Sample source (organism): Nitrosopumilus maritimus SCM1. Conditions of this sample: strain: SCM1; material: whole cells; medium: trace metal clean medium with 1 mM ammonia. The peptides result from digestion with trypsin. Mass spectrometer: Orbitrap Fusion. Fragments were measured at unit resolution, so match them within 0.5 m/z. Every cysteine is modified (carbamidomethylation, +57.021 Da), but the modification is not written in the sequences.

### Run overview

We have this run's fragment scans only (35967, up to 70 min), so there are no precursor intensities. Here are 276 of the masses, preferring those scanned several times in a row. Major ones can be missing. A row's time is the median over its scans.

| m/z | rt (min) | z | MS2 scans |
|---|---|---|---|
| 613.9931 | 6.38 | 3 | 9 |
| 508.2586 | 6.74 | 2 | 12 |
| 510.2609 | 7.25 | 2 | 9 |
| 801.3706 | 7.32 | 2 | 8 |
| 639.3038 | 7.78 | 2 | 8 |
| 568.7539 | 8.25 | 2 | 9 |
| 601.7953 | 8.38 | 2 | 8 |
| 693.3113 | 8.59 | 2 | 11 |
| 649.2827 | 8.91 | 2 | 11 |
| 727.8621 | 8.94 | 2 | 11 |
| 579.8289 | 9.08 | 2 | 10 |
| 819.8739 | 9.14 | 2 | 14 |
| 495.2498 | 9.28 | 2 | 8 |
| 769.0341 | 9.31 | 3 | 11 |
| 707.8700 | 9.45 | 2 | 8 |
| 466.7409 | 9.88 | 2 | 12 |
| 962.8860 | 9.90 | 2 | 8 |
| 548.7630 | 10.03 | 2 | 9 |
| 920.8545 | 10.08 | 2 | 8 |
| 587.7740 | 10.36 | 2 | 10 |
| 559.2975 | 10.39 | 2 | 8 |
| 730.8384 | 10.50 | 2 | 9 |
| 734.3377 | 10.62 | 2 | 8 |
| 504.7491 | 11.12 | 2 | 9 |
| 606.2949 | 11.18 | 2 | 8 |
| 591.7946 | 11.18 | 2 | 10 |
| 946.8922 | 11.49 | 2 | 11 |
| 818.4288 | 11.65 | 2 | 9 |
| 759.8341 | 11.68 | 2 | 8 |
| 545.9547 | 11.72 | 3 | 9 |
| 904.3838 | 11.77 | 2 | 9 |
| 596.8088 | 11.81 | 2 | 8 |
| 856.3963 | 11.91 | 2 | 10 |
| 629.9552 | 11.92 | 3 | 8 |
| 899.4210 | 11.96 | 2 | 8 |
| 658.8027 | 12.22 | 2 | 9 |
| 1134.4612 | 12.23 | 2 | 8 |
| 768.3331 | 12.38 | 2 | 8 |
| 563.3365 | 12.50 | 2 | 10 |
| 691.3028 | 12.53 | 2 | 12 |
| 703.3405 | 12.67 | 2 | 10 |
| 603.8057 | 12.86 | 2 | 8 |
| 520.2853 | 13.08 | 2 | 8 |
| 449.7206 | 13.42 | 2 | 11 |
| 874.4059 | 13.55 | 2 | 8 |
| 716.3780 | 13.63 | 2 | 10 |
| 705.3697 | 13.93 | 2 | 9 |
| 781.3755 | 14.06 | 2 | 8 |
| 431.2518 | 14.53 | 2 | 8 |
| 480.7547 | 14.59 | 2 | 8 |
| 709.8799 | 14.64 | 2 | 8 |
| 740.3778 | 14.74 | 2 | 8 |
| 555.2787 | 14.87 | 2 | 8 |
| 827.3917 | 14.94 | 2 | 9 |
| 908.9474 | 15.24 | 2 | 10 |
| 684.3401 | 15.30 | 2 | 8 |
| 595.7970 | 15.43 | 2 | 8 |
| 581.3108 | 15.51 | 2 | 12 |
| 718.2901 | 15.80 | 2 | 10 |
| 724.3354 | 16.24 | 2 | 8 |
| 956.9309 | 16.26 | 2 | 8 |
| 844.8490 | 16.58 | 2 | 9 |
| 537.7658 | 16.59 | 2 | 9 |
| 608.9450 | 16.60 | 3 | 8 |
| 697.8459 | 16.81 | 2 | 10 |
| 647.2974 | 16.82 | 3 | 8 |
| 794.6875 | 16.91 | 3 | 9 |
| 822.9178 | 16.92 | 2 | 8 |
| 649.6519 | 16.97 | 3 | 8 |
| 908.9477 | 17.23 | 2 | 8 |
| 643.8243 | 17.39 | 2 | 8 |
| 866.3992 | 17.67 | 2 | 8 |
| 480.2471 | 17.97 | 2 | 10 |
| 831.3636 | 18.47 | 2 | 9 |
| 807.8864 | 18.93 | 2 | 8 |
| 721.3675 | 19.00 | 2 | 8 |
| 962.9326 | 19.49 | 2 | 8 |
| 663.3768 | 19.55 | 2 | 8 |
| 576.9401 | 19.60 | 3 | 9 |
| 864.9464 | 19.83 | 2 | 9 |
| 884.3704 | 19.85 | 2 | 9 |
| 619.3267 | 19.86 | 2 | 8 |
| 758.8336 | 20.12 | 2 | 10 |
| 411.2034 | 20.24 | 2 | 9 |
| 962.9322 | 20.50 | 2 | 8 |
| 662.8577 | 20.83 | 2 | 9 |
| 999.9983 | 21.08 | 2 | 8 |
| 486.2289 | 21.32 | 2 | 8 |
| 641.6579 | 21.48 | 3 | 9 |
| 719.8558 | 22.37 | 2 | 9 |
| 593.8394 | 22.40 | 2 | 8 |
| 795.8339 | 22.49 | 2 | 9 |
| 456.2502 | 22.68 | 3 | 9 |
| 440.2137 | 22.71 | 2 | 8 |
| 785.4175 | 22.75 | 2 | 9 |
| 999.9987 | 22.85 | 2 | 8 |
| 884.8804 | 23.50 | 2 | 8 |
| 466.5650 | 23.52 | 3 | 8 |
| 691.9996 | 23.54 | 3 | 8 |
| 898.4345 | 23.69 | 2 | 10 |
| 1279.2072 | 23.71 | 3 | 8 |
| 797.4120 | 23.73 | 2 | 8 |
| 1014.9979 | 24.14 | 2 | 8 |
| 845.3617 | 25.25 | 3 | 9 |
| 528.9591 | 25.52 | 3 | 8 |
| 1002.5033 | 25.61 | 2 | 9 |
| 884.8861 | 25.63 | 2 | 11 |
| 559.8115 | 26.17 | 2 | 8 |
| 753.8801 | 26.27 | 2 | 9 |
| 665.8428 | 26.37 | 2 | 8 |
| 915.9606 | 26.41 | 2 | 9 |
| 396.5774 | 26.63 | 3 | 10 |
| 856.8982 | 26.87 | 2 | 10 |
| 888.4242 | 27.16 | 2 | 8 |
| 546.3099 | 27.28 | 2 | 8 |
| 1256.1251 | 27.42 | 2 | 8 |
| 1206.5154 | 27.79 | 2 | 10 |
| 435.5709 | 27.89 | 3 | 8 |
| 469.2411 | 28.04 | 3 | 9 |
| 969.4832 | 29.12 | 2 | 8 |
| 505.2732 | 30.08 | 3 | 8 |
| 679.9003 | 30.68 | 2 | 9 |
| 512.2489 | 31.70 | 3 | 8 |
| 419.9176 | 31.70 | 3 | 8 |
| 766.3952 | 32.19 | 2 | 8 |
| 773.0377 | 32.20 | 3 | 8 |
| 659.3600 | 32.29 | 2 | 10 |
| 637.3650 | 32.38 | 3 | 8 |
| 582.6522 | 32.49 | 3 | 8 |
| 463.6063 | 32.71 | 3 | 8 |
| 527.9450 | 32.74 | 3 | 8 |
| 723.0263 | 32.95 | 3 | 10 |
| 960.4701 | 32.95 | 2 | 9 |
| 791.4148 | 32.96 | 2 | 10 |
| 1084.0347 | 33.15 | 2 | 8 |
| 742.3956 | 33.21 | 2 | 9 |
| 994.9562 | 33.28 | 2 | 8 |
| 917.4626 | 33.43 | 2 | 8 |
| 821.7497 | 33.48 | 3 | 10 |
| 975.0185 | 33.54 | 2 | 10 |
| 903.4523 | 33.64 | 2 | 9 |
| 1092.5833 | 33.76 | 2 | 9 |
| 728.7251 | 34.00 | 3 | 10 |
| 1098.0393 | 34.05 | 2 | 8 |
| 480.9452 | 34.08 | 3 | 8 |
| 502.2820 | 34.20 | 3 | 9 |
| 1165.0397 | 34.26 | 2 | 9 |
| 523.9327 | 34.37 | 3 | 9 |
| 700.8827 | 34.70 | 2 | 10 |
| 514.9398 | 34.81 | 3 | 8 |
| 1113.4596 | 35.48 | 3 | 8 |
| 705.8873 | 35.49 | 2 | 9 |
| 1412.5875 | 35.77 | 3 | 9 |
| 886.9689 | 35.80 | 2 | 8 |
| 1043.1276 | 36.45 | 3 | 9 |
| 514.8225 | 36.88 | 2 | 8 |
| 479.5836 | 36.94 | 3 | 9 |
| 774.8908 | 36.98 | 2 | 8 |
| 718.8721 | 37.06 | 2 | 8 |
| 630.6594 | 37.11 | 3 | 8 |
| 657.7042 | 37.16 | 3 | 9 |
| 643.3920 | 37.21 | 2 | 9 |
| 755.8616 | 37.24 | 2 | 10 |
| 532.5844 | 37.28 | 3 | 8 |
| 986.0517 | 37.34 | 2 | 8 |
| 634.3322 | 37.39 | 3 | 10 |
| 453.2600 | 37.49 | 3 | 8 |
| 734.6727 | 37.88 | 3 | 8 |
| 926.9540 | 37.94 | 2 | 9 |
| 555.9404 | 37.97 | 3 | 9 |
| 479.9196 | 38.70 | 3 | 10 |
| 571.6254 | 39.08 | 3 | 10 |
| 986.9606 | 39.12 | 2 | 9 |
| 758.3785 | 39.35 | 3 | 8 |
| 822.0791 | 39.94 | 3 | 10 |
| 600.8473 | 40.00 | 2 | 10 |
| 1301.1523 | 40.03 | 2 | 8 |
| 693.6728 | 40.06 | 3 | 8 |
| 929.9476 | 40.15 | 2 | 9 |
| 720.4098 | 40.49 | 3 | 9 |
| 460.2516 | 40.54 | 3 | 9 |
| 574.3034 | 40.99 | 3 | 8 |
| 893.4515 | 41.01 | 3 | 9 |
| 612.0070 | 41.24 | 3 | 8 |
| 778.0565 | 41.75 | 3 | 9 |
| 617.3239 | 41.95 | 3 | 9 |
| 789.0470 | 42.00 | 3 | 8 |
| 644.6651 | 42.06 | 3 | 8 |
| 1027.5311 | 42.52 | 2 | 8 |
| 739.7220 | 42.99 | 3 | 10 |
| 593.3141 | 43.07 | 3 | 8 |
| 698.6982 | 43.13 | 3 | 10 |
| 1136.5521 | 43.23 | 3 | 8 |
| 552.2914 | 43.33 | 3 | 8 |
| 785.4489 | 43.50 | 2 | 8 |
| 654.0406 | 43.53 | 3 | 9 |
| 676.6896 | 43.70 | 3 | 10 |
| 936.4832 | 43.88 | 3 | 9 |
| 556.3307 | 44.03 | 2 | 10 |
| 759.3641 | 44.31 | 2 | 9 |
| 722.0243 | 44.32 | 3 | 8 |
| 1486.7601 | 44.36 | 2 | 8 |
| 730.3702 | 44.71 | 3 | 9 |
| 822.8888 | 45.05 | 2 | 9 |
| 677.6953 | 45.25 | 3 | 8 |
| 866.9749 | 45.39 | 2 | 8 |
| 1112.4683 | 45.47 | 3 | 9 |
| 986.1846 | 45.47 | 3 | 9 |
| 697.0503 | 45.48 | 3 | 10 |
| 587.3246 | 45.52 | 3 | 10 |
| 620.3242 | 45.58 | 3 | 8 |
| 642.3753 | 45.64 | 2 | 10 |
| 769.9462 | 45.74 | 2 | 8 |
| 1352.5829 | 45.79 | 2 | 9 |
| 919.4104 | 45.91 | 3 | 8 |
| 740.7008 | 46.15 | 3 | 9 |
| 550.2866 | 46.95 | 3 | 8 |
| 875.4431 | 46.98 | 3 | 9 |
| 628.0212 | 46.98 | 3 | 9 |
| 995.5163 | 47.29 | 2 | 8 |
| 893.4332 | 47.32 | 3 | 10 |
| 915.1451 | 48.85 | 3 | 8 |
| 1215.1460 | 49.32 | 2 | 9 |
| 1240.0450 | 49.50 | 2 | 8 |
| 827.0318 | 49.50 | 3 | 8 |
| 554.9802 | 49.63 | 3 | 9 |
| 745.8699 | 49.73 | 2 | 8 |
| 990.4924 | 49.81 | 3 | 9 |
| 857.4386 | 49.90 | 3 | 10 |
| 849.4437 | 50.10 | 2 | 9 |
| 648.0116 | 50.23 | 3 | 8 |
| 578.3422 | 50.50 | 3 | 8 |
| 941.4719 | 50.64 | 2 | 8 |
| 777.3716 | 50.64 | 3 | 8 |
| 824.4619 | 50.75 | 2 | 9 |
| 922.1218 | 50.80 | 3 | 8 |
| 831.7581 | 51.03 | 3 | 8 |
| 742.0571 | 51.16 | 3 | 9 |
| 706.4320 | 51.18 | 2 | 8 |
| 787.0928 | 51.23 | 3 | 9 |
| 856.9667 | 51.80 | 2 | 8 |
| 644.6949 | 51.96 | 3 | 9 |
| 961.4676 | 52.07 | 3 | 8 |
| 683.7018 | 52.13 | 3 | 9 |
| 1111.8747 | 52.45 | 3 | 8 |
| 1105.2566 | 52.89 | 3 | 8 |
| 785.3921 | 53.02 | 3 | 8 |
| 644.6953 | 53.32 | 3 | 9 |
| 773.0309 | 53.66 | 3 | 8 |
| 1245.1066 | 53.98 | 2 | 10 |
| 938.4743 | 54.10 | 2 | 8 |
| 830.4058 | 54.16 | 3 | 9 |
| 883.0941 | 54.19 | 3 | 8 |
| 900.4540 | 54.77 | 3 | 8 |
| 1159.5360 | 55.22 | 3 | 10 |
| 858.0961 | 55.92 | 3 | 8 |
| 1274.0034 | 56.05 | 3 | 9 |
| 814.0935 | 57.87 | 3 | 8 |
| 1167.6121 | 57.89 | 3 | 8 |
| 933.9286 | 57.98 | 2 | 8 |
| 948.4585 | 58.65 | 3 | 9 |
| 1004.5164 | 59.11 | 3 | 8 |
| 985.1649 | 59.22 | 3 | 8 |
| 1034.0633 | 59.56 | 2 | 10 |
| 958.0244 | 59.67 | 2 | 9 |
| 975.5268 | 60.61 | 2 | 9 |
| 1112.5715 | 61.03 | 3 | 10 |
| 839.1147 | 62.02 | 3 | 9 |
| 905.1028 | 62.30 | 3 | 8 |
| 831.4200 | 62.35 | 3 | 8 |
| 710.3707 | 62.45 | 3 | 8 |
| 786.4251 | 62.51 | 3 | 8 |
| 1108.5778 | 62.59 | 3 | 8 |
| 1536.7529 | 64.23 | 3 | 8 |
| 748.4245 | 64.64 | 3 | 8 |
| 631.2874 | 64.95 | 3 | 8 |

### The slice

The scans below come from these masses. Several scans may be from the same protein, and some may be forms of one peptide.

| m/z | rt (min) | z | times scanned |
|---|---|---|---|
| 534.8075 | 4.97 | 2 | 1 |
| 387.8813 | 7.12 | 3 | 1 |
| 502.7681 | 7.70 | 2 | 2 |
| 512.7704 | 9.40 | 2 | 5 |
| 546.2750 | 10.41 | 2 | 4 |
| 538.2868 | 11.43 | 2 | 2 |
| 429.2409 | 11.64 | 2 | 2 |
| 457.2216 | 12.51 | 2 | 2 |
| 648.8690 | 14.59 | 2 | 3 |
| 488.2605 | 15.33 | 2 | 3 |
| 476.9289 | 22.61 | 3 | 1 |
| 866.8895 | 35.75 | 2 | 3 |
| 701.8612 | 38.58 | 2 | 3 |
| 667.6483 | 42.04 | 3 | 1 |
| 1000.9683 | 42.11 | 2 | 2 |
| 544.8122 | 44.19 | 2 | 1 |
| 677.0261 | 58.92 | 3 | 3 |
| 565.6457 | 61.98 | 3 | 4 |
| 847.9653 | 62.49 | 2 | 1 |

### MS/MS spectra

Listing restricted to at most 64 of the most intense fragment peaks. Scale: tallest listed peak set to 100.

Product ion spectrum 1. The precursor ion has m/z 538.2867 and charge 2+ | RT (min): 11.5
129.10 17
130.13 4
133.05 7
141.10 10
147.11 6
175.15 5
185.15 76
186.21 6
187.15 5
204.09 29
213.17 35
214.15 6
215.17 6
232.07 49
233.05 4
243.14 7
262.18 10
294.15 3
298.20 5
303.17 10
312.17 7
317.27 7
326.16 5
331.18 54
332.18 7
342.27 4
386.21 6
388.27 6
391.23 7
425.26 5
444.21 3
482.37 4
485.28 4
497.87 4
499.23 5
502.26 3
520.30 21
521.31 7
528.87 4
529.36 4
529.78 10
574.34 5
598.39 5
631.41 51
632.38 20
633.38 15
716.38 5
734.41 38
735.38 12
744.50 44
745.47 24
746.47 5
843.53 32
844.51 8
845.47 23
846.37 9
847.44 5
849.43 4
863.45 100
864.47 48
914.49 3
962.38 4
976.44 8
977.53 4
Assigned peaks: 175.15 is y1 +R; 262.18 is y2 +S; 391.23 is y3 +E; 520.30 is y4 +E; 633.38 is y5 +L; 317.27 is y5^2; 734.41 is y6 +T; 863.45 is y7 +E; 976.44 is y8 +I; 213.17 is b2 +VI; 342.27 is b3 +E; 502.26 is y4-H2O; 716.38 is y6-H2O; 845.47 is y7-H2O; 425.26 is b4-H2O; 185.15 is a2; 529.36 is precursor-H2O^2; 521.31 is y4 isotope; 735.38 is y6 isotope; 864.47 is y7 isotope; 977.53 is y8 isotope
Proposed peptide: VIETLEESR [99%]
Protein: Mg2 transporter protein CorA family protein (Nmar_0303, A9A415)

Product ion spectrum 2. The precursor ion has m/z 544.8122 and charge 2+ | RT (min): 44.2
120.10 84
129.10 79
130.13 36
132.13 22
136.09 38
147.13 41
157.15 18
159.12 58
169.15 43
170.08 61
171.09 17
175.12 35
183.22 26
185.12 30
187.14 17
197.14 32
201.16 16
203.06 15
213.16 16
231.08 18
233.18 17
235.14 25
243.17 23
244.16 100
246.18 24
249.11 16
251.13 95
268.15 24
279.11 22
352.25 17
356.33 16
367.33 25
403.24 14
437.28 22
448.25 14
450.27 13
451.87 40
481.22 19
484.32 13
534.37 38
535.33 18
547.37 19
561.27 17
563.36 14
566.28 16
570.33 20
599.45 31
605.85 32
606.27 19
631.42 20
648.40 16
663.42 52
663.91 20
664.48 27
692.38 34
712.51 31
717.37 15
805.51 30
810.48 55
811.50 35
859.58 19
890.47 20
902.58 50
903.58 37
Assigned peaks: 147.13 is y1 +K; 246.18 is y2 +V; 450.27 is y4 +GF; 563.36 is y5 +L; 692.38 is y6 +E; 805.51 is y7 +L; 403.24 is y7^2; 902.58 is y8 +P; 451.87 is y8^2; 129.10 is y1-H2O; 120.10 is imm. F; 903.58 is y8 isotope
Proposed peptide: WPLELGFVK [99%]
Protein: Rieske (2Fe-2S) domain protein (Nmar_0162, A9A1T7)

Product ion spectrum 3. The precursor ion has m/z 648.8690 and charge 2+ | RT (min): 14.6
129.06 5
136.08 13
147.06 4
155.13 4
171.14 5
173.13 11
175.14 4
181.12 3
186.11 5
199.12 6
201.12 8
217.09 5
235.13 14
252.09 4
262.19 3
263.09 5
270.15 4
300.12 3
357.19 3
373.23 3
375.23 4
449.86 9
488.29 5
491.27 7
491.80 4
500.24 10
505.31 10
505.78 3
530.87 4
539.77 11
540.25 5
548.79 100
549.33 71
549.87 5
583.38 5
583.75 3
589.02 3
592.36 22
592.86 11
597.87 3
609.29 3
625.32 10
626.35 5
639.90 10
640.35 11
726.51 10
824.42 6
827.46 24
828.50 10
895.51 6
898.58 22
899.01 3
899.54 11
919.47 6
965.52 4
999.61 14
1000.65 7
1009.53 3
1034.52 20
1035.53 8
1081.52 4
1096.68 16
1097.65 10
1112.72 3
Assigned peaks: 175.14 is y1 +R; 262.19 is y2 +S; 375.23 is y3 +I; 488.29 is y4 +L; 625.32 is y5 +H; 726.51 is y6 +T; 827.46 is y7 +T; 898.58 is y8 +A; 449.86 is y8^2; 999.61 is y9 +T; 500.24 is y9^2; 1096.68 is y10 +P; 548.79 is y10^2; 592.36 is y11^2 +S; 201.12 is b2 +LS; 357.19 is y3-H2O; 173.13 is a2; 270.15 is a3; 639.90 is precursor-H2O^2; 828.50 is y7 isotope; 1000.65 is y9 isotope; 1097.65 is y10 isotope
Proposed peptide: LSPTATTHLISR [99%]
Protein: Polyprenyl synthetase (Nmar_0312, A9A424)

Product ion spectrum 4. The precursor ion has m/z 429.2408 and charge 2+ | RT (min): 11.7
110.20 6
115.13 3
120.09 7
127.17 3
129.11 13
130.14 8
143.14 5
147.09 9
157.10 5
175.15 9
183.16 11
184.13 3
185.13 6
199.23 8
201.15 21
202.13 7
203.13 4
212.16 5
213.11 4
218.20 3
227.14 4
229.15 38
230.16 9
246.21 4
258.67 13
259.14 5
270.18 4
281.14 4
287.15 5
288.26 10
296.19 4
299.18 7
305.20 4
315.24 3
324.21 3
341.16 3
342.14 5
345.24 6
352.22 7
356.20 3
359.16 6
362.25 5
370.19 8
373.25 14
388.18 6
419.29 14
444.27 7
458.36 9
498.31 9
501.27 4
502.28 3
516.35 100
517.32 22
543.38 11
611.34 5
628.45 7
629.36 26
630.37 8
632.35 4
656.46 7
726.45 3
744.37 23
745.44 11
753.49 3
Assigned peaks: 147.09 is y1 +K; 218.20 is y2 +A; 305.20 is y3 +S; 362.25 is y4 +G; 419.29 is y5 +G; 516.35 is y6 +P; 258.67 is y6^2; 629.36 is y7 +L; 744.37 is y8 +D; 229.15 is b2 +ID; 342.14 is b3 +L; 129.11 is y1-H2O; 287.15 is y3-H2O; 288.26 is y3-NH3; 345.24 is y4-NH3; 498.31 is y6-H2O; 611.34 is y7-H2O; 726.45 is y8-H2O; 324.21 is b3-H2O; 201.15 is a2 or y2-NH3; 517.32 is y6 isotope; 630.37 is y7 isotope; 745.44 is y8 isotope
Proposed peptide: IDLPGGSAK [99%]
Protein: Beta-lactamase domain protein (Nmar_0321, A9A433)

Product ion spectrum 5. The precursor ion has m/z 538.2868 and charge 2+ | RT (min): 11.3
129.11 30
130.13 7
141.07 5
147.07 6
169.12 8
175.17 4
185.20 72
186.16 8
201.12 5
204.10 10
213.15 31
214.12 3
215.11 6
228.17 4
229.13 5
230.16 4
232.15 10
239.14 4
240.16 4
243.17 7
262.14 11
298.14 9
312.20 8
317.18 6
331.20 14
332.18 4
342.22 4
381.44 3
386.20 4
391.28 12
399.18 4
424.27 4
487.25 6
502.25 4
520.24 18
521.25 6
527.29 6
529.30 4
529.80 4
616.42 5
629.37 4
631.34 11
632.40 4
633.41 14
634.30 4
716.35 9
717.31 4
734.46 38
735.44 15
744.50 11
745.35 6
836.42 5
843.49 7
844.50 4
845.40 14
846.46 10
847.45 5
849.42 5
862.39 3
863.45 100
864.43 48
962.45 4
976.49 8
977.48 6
The same precursor as scan 1 and at about the same time. Shared peaks include that scan's y2, y3, y4, y5, y5^2, y6, y7 and y8.
Assigned peaks: 175.17 is y1 +R; 262.14 is y2 +S; 391.28 is y3 +E; 520.24 is y4 +E; 633.41 is y5 +L; 317.18 is y5^2; 734.46 is y6 +T; 863.45 is y7 +E; 976.49 is y8 +I; 213.15 is b2 +VI; 342.22 is b3 +E; 502.25 is y4-H2O; 716.35 is y6-H2O; 845.40 is y7-H2O; 185.20 is a2; 529.30 is precursor-H2O^2; 521.25 is y4 isotope; 634.30 is y5 isotope; 735.44 is y6 isotope; 864.43 is y7 isotope
Proposed peptide: VIETLEESR [99%]
Protein: Mg2 transporter protein CorA family protein (Nmar_0303, A9A415)

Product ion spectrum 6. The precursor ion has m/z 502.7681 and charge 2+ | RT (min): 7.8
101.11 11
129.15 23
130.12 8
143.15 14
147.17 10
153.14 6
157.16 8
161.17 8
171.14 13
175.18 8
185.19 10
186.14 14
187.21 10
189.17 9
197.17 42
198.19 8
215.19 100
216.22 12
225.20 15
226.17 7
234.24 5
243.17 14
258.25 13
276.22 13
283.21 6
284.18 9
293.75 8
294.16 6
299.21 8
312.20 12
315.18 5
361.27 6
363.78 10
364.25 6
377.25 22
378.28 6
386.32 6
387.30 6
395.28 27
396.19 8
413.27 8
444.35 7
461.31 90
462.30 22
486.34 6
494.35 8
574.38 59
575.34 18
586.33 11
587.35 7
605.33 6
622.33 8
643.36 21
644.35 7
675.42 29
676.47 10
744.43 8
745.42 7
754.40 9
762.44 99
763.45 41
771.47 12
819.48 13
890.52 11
Assigned peaks: 147.17 is y1 +K; 276.22 is y2 +E; 461.31 is y4 +GQ; 574.38 is y5 +L; 675.42 is y6 +T; 762.44 is y7 +S; 243.17 is b2 +EI; 129.15 is y1-H2O; 386.32 is y3-H2O; 444.35 is y4-NH3; 744.43 is y7-H2O; 225.20 is b2-H2O; 312.20 is b3-H2O; 413.27 is b4-H2O; 215.19 is a2; 462.30 is y4 isotope; 575.34 is y5 isotope; 676.47 is y6 isotope; 763.45 is y7 isotope
Proposed peptide: EISTLGQEK [99%]
Protein: Beta-lactamase domain protein (Nmar_0321, A9A433)

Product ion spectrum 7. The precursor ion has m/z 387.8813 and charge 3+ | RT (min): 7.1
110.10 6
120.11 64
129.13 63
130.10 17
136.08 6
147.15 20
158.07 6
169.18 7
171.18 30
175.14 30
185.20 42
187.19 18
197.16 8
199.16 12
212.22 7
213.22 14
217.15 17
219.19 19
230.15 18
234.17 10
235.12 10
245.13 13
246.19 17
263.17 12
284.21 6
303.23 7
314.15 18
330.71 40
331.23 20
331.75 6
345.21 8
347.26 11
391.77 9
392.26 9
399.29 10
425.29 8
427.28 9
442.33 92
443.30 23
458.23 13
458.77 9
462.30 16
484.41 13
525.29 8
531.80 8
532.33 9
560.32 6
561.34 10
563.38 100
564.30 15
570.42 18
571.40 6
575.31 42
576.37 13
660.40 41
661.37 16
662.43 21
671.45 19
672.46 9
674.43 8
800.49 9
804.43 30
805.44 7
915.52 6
Assigned peaks: 175.14 is y1 +R; 246.19 is y2 +A; 345.21 is y3 +V; 442.33 is y4 +P; 570.42 is y5 +K; 671.45 is y6 +T; 800.49 is y7 +E; 915.52 is y8 +D; 458.23 is y8^2; 531.80 is y9^2 +F; 158.07 is y1-NH3; 425.29 is y4-NH3; 391.77 is y7-H2O^2; 219.19 is a2; 120.11 is imm. F; 443.30 is y4 isotope; 571.40 is y5 isotope; 672.46 is y6 isotope
Proposed peptide: VFDETKPVAR [99%]
Protein: Mg2 transporter protein CorA family protein (Nmar_0303, A9A415)

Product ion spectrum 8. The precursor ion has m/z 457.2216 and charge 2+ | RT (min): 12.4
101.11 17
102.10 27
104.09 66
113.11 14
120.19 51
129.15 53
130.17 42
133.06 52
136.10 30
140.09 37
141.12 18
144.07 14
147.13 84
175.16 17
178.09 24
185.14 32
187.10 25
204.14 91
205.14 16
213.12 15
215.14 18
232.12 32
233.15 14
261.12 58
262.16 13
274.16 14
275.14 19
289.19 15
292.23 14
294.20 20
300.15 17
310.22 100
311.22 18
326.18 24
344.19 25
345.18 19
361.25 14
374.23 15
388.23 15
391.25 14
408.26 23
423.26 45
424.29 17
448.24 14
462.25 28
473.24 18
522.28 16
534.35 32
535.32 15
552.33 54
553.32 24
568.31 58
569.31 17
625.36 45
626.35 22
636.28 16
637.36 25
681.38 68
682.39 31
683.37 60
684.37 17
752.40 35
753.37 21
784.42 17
Assigned peaks: 147.13 is y1 +K; 310.22 is y2 +Y; 423.26 is y3 +I; 552.33 is y4 +E; 683.37 is y5 +M; 784.42 is y6 +T; 129.15 is y1-H2O; 292.23 is y2-H2O; 213.12 is b2-H2O; 344.19 is b3-H2O; 473.24 is b4-H2O; 102.10 is a1; 448.24 is precursor-H2O^2; 104.09 is imm. M; 136.10 is imm. Y; 424.29 is y3 isotope; 553.32 is y4 isotope; 684.37 is y5 isotope
Proposed peptide: ETMEIYK [99%]
Protein: Mg2 transporter protein CorA family protein (Nmar_0303, A9A415)

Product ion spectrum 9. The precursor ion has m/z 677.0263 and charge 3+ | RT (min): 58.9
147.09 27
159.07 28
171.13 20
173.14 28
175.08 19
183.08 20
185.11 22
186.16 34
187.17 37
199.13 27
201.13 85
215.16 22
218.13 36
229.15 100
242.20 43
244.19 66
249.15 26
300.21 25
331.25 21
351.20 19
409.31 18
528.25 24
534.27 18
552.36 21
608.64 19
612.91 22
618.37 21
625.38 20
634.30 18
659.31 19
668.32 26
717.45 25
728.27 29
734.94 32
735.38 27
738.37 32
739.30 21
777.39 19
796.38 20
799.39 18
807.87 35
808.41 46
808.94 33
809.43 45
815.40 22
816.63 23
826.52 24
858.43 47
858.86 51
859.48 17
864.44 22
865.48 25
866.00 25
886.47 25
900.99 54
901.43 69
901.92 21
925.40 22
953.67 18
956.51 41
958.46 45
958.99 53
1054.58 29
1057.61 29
Assigned peaks: 218.13 is y2 +KA; 331.25 is y3 +L; 618.37 is y6 +STV; 717.45 is y7 +V; 816.63 is y8 +V; 953.67 is y9 +H; 1054.58 is y10 +T; 528.25 is y10^2; 612.91 is y12^2 +AV; 734.94 is y14^2 +DE; 808.41 is y15^2 +F; 865.48 is y16^2 +N; 901.43 is y17^2 +A; 958.99 is y18^2 +D; 229.15 is b2 +ID; 300.21 is b3 +A; 659.31 is b6-NH3; 858.43 is b8-H2O; 201.13 is a2; 799.39 is y8-NH3 or y15-H2O^2
Proposed peptide: IDANFDEAVTHVVSTVLKA [99%]
Protein: Uncharacterized protein (Nmar_1601, A9A619)

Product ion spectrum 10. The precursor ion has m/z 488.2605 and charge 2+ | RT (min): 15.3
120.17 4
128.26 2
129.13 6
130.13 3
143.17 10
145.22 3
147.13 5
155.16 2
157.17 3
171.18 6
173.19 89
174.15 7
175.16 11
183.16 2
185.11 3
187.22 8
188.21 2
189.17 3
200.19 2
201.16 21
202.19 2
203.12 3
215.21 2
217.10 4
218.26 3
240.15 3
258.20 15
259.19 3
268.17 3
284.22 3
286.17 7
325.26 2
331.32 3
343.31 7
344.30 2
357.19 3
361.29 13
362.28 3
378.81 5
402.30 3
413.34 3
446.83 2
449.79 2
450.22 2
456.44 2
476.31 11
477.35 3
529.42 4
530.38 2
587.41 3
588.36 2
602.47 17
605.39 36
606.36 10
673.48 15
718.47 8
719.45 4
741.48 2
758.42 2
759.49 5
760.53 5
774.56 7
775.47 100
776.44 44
Assigned peaks: 175.16 is y1 +R; 361.29 is y3 +SV; 476.31 is y4 +D; 605.39 is y5 +E; 718.47 is y6 +I; 775.47 is y7 +G; 201.16 is b2 +SL; 258.20 is b3 +G; 157.17 is y1-H2O; 758.42 is y7-NH3; 183.16 is b2-H2O; 240.15 is b3-H2O; 173.19 is a2; 362.28 is y3 isotope; 477.35 is y4 isotope; 606.36 is y5 isotope; 719.45 is y6 isotope; 776.44 is y7 isotope
Proposed peptide: SLGIEDSVR [99%]
Protein: Polyprenyl synthetase (Nmar_0312, A9A424)

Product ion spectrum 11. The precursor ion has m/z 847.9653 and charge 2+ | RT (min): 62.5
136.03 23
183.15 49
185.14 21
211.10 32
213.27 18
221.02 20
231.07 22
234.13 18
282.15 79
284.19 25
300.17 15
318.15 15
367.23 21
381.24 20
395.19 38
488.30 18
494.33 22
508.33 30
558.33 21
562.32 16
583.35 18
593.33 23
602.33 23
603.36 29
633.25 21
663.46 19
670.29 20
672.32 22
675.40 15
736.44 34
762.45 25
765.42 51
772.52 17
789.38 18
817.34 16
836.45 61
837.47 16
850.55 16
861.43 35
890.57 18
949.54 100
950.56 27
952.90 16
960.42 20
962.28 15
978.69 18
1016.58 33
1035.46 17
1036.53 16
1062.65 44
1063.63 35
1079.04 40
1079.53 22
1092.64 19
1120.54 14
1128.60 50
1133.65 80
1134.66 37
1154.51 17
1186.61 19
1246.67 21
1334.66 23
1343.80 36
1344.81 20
Assigned peaks: 234.13 is y2 +SK; 381.24 is y3 +F; 494.33 is y4 +L; 593.33 is y5 +V; 765.42 is y7 +GD; 836.45 is y8 +A; 949.54 is y9 +L; 1062.65 is y10 +I; 1133.65 is y11 +A; 1246.67 is y12 +I; 1343.80 is y13 +P; 672.32 is y13^2; 221.02 is b2 +YG; 562.32 is b5 +MPI; 633.25 is b6 +A; 837.47 is y8 isotope; 950.56 is y9 isotope; 1063.63 is y10 isotope; 1134.66 is y11 isotope; 1344.81 is y13 isotope
Proposed peptide: YGMPIAILAGDVLFSK [99%]
Protein: Polyprenyl synthetase (Nmar_0312, A9A424)

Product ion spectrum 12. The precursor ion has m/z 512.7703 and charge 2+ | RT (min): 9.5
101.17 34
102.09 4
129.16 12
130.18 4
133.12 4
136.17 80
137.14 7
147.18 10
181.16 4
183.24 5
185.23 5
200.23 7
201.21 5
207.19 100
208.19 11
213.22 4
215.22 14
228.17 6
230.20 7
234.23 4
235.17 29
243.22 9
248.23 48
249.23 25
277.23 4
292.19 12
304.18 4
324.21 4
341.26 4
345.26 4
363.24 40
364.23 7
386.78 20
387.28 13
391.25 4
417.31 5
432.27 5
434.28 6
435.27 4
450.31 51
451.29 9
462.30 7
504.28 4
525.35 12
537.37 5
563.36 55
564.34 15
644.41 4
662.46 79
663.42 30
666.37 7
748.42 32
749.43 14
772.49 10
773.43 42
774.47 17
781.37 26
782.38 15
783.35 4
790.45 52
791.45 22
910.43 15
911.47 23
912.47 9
Assigned peaks: 147.18 is y1 +K; 248.23 is y2 +T; 450.31 is y4 +SD; 563.36 is y5 +I; 662.46 is y6 +V; 790.45 is y7 +Q; 235.17 is b2 +AY; 462.30 is b4 +QV; 129.16 is y1-H2O; 230.20 is y2-H2O; 432.27 is y4-H2O; 772.49 is y7-H2O; 773.43 is y7-NH3; 386.78 is y7-H2O^2; 207.19 is a2; 434.28 is a4; 363.24 is y3 or b3; 136.17 is imm. Y; 451.29 is y4 isotope; 564.34 is y5 isotope; 663.42 is y6 isotope; 774.47 is y7-NH3 isotope; 791.45 is y7 isotope
Proposed peptide: AYQVISDTK [99%]
Protein: Polyprenyl synthetase (Nmar_0312, A9A424)

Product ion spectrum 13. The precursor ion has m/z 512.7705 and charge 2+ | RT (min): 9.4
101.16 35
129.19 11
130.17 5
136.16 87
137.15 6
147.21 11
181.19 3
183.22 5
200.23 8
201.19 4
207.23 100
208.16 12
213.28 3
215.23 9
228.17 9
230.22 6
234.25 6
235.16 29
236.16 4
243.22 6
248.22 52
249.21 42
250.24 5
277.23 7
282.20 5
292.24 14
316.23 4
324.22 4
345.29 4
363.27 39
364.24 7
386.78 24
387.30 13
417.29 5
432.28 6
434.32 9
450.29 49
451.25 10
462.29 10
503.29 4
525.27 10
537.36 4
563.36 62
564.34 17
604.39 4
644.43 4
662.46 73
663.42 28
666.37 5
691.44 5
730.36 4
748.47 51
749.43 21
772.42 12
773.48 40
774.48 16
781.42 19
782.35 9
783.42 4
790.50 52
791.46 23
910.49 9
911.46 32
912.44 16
The same precursor as scan 12 and at about the same time. Shared peaks include scan 12's b2, b4, y1, y2, y4, y5, y6 and y7.
Assigned peaks: 147.21 is y1 +K; 248.22 is y2 +T; 450.29 is y4 +SD; 563.36 is y5 +I; 282.20 is y5^2; 662.46 is y6 +V; 790.50 is y7 +Q; 235.16 is b2 +AY; 462.29 is b4 +QV; 129.19 is y1-H2O; 230.22 is y2-H2O; 432.28 is y4-H2O; 772.42 is y7-H2O; 773.48 is y7-NH3; 386.78 is y7-H2O^2; 207.23 is a2; 434.32 is a4; 363.27 is y3 or b3; 136.16 is imm. Y; 451.25 is y4 isotope; 564.34 is y5 isotope; 663.42 is y6 isotope; 774.48 is y7-NH3 isotope; 791.46 is y7 isotope
Proposed peptide: AYQVISDTK [99%]
Protein: Polyprenyl synthetase (Nmar_0312, A9A424)

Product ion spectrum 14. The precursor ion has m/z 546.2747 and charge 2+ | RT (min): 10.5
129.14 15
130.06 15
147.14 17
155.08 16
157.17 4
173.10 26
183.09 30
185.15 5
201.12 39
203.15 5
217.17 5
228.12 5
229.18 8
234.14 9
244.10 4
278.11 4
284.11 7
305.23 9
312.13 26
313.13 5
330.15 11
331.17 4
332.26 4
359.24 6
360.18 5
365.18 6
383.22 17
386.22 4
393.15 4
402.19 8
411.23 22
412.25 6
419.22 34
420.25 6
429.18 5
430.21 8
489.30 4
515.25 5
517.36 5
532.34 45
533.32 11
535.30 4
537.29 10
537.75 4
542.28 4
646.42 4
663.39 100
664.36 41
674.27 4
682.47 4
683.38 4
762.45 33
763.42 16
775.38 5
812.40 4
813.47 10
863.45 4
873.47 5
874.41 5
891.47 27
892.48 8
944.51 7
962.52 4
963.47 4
Assigned peaks: 147.14 is y1 +K; 234.14 is y2 +S; 305.23 is y3 +A; 419.22 is y4 +N; 532.34 is y5 +I; 663.39 is y6 +M; 332.26 is y6^2; 762.45 is y7 +V; 891.47 is y8 +E; 962.52 is y9 +A; 201.12 is b2 +EA; 330.15 is b3 +E; 429.18 is b4 +V; 129.14 is y1-H2O; 217.17 is y2-NH3; 402.19 is y4-NH3; 515.25 is y5-NH3; 646.42 is y6-NH3; 873.47 is y8-H2O; 944.51 is y9-H2O; 183.09 is b2-H2O; 312.13 is b3-H2O; 411.23 is b4-H2O; 542.28 is b5-H2O; 173.10 is a2; 537.29 is precursor-H2O^2; 420.25 is y4 isotope; 533.32 is y5 isotope; 664.36 is y6 isotope; 763.42 is y7 isotope; 892.48 is y8 isotope
Proposed peptide: EAEVMINASK [99%]
Protein: Uncharacterized protein (Nmar_1601, A9A619)

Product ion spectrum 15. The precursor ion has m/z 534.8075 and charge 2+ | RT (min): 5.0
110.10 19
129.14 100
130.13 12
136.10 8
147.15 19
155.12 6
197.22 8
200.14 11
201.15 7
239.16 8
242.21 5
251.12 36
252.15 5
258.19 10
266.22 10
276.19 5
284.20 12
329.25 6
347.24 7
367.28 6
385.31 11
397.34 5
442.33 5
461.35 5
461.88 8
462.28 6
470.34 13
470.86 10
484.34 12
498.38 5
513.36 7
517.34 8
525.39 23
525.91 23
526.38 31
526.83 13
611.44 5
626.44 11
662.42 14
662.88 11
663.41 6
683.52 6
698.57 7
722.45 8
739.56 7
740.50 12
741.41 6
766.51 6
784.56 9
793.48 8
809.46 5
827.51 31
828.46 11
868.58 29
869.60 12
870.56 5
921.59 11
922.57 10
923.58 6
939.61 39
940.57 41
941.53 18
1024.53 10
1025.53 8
Assigned peaks: 147.15 is y1 +K; 276.19 is y2 +E; 347.24 is y3 +A; 484.34 is y4 +H; 698.57 is y6 +TI; 827.51 is y7 +E; 940.57 is y8 +I; 470.86 is y8^2; 242.21 is b2 +KI; 722.45 is b6; 793.48 is b7 +A; 129.14 is y1-H2O; 258.19 is y2-H2O; 329.25 is y3-H2O; 809.46 is y7-H2O; 461.88 is b8^2 or y8-H2O^2; 525.91 is precursor-H2O^2; 110.10 is imm. H; 828.46 is y7 isotope; 941.53 is y8 isotope
Proposed peptide: KIETIHAEK [99%]
Protein: Mg2 transporter protein CorA family protein (Nmar_0303, A9A415)

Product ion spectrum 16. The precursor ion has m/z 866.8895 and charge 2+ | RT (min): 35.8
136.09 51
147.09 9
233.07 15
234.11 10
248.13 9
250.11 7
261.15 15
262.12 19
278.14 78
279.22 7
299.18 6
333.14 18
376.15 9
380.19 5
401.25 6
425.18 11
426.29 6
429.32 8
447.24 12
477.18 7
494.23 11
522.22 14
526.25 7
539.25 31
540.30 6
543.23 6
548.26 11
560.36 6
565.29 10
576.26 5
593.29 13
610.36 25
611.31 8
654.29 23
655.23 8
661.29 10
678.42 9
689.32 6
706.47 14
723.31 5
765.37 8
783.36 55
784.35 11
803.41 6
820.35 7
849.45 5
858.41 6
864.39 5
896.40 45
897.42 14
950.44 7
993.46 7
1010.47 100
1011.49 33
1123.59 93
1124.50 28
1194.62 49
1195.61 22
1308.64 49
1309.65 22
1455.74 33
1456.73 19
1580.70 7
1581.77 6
Assigned peaks: 147.09 is y1 +K; 248.13 is y2 +T; 654.29 is y5 +DCM; 783.36 is y6 +E; 896.40 is y7 +I; 1010.47 is y8 +N; 1123.59 is y9 +L; 1194.62 is y10 +A; 1308.64 is y11 +N; 1455.74 is y12 +F; 278.14 is b2 +YN; 425.18 is b3 +F; 610.36 is b5 +NA; 723.31 is b6 +L; 950.44 is b8 +NI; 765.37 is y6-H2O; 993.46 is y8-NH3; 261.15 is b2-NH3; 593.29 is b5-NH3; 706.47 is b6-NH3; 820.35 is b7-NH3; 250.11 is a2; 522.22 is b4-NH3 or y4-NH3; 539.25 is y4 or b4; 611.31 is b5 isotope; 655.23 is y5 isotope; 784.35 is y6 isotope; 897.42 is y7 isotope; 1011.49 is y8 isotope; 1124.50 is y9 isotope; 1195.61 is y10 isotope; 1309.65 is y11 isotope; 1456.73 is y12 isotope
Proposed peptide: YNFNALNIEDCMTK [99%]
Protein: Mg2 transporter protein CorA family protein (Nmar_0303, A9A415)

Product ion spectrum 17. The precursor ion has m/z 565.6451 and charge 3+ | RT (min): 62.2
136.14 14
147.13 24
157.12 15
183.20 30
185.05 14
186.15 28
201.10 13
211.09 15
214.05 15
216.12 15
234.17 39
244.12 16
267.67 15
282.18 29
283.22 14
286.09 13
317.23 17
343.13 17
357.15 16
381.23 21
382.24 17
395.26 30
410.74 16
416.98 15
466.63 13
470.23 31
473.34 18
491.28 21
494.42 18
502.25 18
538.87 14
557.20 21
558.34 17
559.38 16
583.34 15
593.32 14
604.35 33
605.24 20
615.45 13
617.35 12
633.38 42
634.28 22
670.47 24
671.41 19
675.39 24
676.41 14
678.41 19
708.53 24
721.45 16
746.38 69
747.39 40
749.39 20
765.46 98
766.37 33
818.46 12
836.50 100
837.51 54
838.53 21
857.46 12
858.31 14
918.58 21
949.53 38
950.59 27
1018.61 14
Same neutral mass as scan 11, at another charge and at about the same time. Recurring here: that scan's b6, y2, y3, y5, y7, y8 and y9.
Assigned peaks: 147.13 is y1 +K; 234.17 is y2 +S; 381.23 is y3 +F; 593.32 is y5 +VL; 708.53 is y6 +D; 765.46 is y7 +G; 836.50 is y8 +A; 949.53 is y9 +L; 633.38 is b6; 746.38 is b7 +I; 216.12 is y2-H2O; 494.42 is y4 or b10^2; 136.14 is imm. Y; 634.28 is b6 isotope; 747.39 is b7 isotope; 766.37 is y7 isotope; 837.51 is y8 isotope; 950.59 is y9 isotope
Proposed peptide: YGMPIAILAGDVLFSK [99%]
Protein: Polyprenyl synthetase (Nmar_0312, A9A424)

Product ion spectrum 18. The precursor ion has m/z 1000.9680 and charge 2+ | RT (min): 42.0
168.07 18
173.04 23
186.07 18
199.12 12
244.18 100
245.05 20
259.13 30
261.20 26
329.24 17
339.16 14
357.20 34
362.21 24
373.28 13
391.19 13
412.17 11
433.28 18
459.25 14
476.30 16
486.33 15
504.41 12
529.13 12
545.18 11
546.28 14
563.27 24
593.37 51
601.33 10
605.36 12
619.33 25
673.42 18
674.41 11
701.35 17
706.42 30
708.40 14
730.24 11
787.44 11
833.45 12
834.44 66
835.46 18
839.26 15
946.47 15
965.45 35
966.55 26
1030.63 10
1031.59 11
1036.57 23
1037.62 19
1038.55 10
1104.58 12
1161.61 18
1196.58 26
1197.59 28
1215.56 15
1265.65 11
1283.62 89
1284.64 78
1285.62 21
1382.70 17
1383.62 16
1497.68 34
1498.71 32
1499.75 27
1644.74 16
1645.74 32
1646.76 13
Assigned peaks: 261.20 is y2 +NK; 362.21 is y3 +T; 433.28 is y4 +A; 593.37 is y5 +C; 706.42 is y6 +I; 834.44 is y8 +GA; 965.45 is y9 +M; 1036.57 is y10 +A; 1196.58 is y11 +C; 1283.62 is y12 +S; 1382.70 is y13 +V; 1497.68 is y14 +D; 1644.74 is y15 +F; 173.04 is b2 +TA; 244.18 is b3 +A; 357.20 is b4 +L; 504.41 is b5 +F; 619.33 is b6 +D; 339.16 is b4-H2O; 486.33 is b5-H2O; 601.33 is b6-H2O; 787.44 is b8-H2O; 329.24 is a4; 476.30 is a5; 835.46 is y8 isotope; 966.55 is y9 isotope; 1037.62 is y10 isotope; 1284.64 is y12 isotope; 1383.62 is y13 isotope; 1498.71 is y14 isotope
Proposed peptide: TAALFDVSCAMGAICATNK [99%]
Protein: Polyprenyl synthetase (Nmar_0312, A9A424)

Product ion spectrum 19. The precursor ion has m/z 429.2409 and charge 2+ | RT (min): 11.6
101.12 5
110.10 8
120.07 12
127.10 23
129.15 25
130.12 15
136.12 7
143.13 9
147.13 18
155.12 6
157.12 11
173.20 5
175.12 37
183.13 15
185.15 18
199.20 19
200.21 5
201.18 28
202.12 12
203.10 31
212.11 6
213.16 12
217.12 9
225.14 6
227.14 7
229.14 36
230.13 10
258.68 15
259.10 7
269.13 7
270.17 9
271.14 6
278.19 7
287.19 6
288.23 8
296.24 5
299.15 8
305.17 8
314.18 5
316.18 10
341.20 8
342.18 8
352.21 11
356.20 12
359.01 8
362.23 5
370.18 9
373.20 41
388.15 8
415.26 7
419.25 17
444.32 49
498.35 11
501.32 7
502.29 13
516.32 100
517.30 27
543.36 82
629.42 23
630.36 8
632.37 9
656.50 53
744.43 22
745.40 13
Same precursor as scan 4 and at about the same time. The peaks in common include scan 4's y1, y3, y4, y5, y6, y6^2, y7 and y8.
Assigned peaks: 147.13 is y1 +K; 305.17 is y3 +SA; 362.23 is y4 +G; 419.25 is y5 +G; 516.32 is y6 +P; 258.68 is y6^2; 629.42 is y7 +L; 744.43 is y8 +D; 373.20 is y8^2; 229.14 is b2 +ID; 342.18 is b3 +L; 129.15 is y1-H2O; 287.19 is y3-H2O; 288.23 is y3-NH3; 498.35 is y6-H2O; 314.18 is a3; 201.18 is a2 or y2-NH3; 517.30 is y6 isotope; 630.36 is y7 isotope; 745.40 is y8 isotope
Proposed peptide: IDLPGGSAK [99%]
Protein: Beta-lactamase domain protein (Nmar_0321, A9A433)

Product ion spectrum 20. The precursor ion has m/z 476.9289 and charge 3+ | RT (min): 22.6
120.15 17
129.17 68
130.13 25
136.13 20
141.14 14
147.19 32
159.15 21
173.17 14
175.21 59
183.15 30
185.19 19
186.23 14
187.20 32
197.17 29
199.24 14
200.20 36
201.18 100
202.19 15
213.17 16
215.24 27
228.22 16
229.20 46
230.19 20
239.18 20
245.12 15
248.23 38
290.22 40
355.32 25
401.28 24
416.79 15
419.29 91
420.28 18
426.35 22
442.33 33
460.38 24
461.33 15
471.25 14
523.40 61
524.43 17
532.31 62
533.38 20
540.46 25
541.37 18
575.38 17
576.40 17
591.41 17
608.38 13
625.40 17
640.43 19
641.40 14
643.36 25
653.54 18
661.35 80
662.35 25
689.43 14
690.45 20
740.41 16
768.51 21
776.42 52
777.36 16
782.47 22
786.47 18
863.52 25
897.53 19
Assigned peaks: 175.21 is y1 +R; 290.22 is y2 +D; 419.29 is y3 +E; 532.31 is y4 +I; 661.35 is y5 +E; 776.42 is y6 +D; 355.32 is b3 +KII; 426.35 is b4 +A; 540.46 is b5 +N; 653.54 is b6 +L; 768.51 is b7 +D; 897.53 is b8 +E; 401.28 is y3-H2O; 643.36 is y5-H2O; 523.40 is b5-NH3; 471.25 is precursor-H2O^3; 420.28 is y3 isotope; 524.43 is b5-NH3 isotope; 533.38 is y4 isotope; 662.35 is y5 isotope; 777.36 is y6 isotope
Proposed peptide: KIIANLDEIEDR [99%]
Protein: Mg2 transporter protein CorA family protein (Nmar_0303, A9A415)

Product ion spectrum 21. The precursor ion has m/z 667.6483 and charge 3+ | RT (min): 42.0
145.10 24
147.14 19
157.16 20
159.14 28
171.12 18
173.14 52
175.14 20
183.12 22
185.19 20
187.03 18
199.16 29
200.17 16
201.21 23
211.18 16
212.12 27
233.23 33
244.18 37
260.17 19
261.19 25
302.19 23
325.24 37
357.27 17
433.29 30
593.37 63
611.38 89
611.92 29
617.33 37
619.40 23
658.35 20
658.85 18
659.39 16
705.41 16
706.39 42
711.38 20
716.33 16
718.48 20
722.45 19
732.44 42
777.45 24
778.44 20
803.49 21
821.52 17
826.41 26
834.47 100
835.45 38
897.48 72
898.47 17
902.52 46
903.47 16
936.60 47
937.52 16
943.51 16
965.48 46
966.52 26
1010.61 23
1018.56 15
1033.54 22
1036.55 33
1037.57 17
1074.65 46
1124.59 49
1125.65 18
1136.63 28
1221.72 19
Same neutral mass as scan 18, at another charge and at about the same time. The peaks in common include scan 18's b3, b4, b6, y2, y4, y5, y6 and y8.
Assigned peaks: 147.14 is y1 +K; 261.19 is y2 +N; 433.29 is y4 +AT; 593.37 is y5 +C; 706.39 is y6 +I; 777.45 is y7 +A; 834.47 is y8 +G; 173.14 is b2 +TA; 244.18 is b3 +A; 357.27 is b4 +L; 619.40 is b6 +FD; 718.48 is b7 +V; 145.10 is a2; 965.48 is y9 or b9; 1018.56 is b10-H2O or y10-H2O; 1036.55 is y10 or b10; 835.45 is y8 isotope
Proposed peptide: TAALFDVSCAMGAICATNK [99%]
Protein: Polyprenyl synthetase (Nmar_0312, A9A424)

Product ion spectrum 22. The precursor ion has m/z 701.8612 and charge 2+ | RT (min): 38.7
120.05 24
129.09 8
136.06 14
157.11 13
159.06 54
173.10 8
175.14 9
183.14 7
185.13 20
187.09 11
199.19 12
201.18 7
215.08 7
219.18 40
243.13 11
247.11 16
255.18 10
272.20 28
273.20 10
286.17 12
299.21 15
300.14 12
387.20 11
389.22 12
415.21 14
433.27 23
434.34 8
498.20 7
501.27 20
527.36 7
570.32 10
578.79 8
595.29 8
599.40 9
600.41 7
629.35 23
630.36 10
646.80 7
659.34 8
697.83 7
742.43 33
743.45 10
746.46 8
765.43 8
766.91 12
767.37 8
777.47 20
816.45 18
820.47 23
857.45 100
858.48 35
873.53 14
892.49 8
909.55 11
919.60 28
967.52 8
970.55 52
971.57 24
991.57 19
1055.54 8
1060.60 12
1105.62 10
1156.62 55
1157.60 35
Assigned peaks: 175.14 is y1 +R; 387.20 is y3 +PD; 501.27 is y4 +N; 629.35 is y5 +Q; 742.43 is y6 +L; 857.45 is y7 +D; 970.55 is y8 +I; 1156.62 is y9 +W; 578.79 is y9^2; 247.11 is b2 +FV; 433.27 is b3 +W; 157.11 is y1-H2O; 272.20 is y2-H2O; 415.21 is b3-H2O; 219.18 is a2; 746.46 is a6; 159.06 is imm. W; 434.34 is b3 isotope; 630.36 is y5 isotope; 743.45 is y6 isotope; 858.48 is y7 isotope; 971.57 is y8 isotope; 1157.60 is y9 isotope
Proposed peptide: FVWIDLQNPDR [98%]
Protein: Mg2 transporter protein CorA family protein (Nmar_0303, A9A415)

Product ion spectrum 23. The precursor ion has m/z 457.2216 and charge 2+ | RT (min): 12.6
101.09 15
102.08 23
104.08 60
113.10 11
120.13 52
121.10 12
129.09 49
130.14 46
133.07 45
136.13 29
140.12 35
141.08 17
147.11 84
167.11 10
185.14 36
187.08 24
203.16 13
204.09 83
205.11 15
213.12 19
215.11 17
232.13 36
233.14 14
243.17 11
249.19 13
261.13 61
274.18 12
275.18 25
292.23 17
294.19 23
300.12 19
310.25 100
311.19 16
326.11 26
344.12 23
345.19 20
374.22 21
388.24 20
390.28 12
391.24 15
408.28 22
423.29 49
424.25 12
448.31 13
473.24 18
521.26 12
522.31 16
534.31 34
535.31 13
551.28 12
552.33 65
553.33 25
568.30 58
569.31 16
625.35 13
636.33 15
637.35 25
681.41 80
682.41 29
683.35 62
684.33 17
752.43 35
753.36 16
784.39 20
Same precursor as scan 8 and at about the same time. The peaks in common include scan 8's y1, y2, y3, y4, y5 and y6.
Assigned peaks: 147.11 is y1 +K; 310.25 is y2 +Y; 423.29 is y3 +I; 552.33 is y4 +E; 683.35 is y5 +M; 784.39 is y6 +T; 129.09 is y1-H2O; 292.23 is y2-H2O; 213.12 is b2-H2O; 344.12 is b3-H2O; 473.24 is b4-H2O; 102.08 is a1; 203.16 is a2; 448.31 is precursor-H2O^2; 104.08 is imm. M; 136.13 is imm. Y; 424.25 is y3 isotope; 553.33 is y4 isotope; 684.33 is y5 isotope
Proposed peptide: ETMEIYK [99%]
Protein: Mg2 transporter protein CorA family protein (Nmar_0303, A9A415)

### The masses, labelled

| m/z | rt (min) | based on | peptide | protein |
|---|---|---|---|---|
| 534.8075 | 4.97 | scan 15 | KIETIHAEK | Mg2 transporter protein CorA family protein (A9A415) |
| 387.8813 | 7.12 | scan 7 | VFDETKPVAR | Mg2 transporter protein CorA family protein (A9A415) |
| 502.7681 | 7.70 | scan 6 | EISTLGQEK | Beta-lactamase domain protein (A9A433) |
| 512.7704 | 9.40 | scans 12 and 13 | AYQVISDTK | Polyprenyl synthetase (A9A424) |
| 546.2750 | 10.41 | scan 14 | EAEVMINASK | Uncharacterized protein (A9A619) |
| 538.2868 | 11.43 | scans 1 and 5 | VIETLEESR | Mg2 transporter protein CorA family protein (A9A415) |
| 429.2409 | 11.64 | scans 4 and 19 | IDLPGGSAK | Beta-lactamase domain protein (A9A433) |
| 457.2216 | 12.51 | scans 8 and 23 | ETMEIYK | Mg2 transporter protein CorA family protein (A9A415) |
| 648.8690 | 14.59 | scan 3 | LSPTATTHLISR | Polyprenyl synthetase (A9A424) |
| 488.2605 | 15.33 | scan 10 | SLGIEDSVR | Polyprenyl synthetase (A9A424) |
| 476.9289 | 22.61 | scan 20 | KIIANLDEIEDR | Mg2 transporter protein CorA family protein (A9A415) |
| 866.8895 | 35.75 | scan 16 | YNFNALNIEDCMTK | Mg2 transporter protein CorA family protein (A9A415) |
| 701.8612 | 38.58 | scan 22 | FVWIDLQNPDR | Mg2 transporter protein CorA family protein (A9A415) |
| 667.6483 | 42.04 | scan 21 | TAALFDVSCAMGAICATNK | Polyprenyl synthetase (A9A424) |
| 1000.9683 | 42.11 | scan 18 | TAALFDVSCAMGAICATNK | Polyprenyl synthetase (A9A424) |
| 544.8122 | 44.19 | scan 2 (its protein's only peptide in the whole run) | WPLELGFVK | Rieske (2Fe-2S) domain protein (A9A1T7) (rests on one peptide) |
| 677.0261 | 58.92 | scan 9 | IDANFDEAVTHVVSTVLKA | Uncharacterized protein (A9A619) |
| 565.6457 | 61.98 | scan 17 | YGMPIAILAGDVLFSK | Polyprenyl synthetase (A9A424) |
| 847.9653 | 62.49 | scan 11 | YGMPIAILAGDVLFSK | Polyprenyl synthetase (A9A424) |

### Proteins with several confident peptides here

- Scans 1, 5, 7, 8, 15, 16, 20, 22 and 23: 7 peptides of Mg2 transporter protein CorA family protein (Nmar_0303, A9A415). These scans cover residues 24-43, 53-66, 165-186 and 241-256 of its 340 residues.
- Scans 3, 10, 11, 12, 13, 17, 18 and 21: 5 peptides of Polyprenyl synthetase (Nmar_0312, A9A424). These scans cover residues 100-136, 174-192 and 281-289 of its 326 residues.
- Scans 4, 6 and 19: 2 peptides of Beta-lactamase domain protein (Nmar_0321, A9A433). These scans cover residues 138-146 and 175-183 of its 202 residues.
- Scans 9 and 14: 2 peptides of Uncharacterized protein (Nmar_1601, A9A619). These scans cover residues 58-67 and 92-110 of its 110 residues.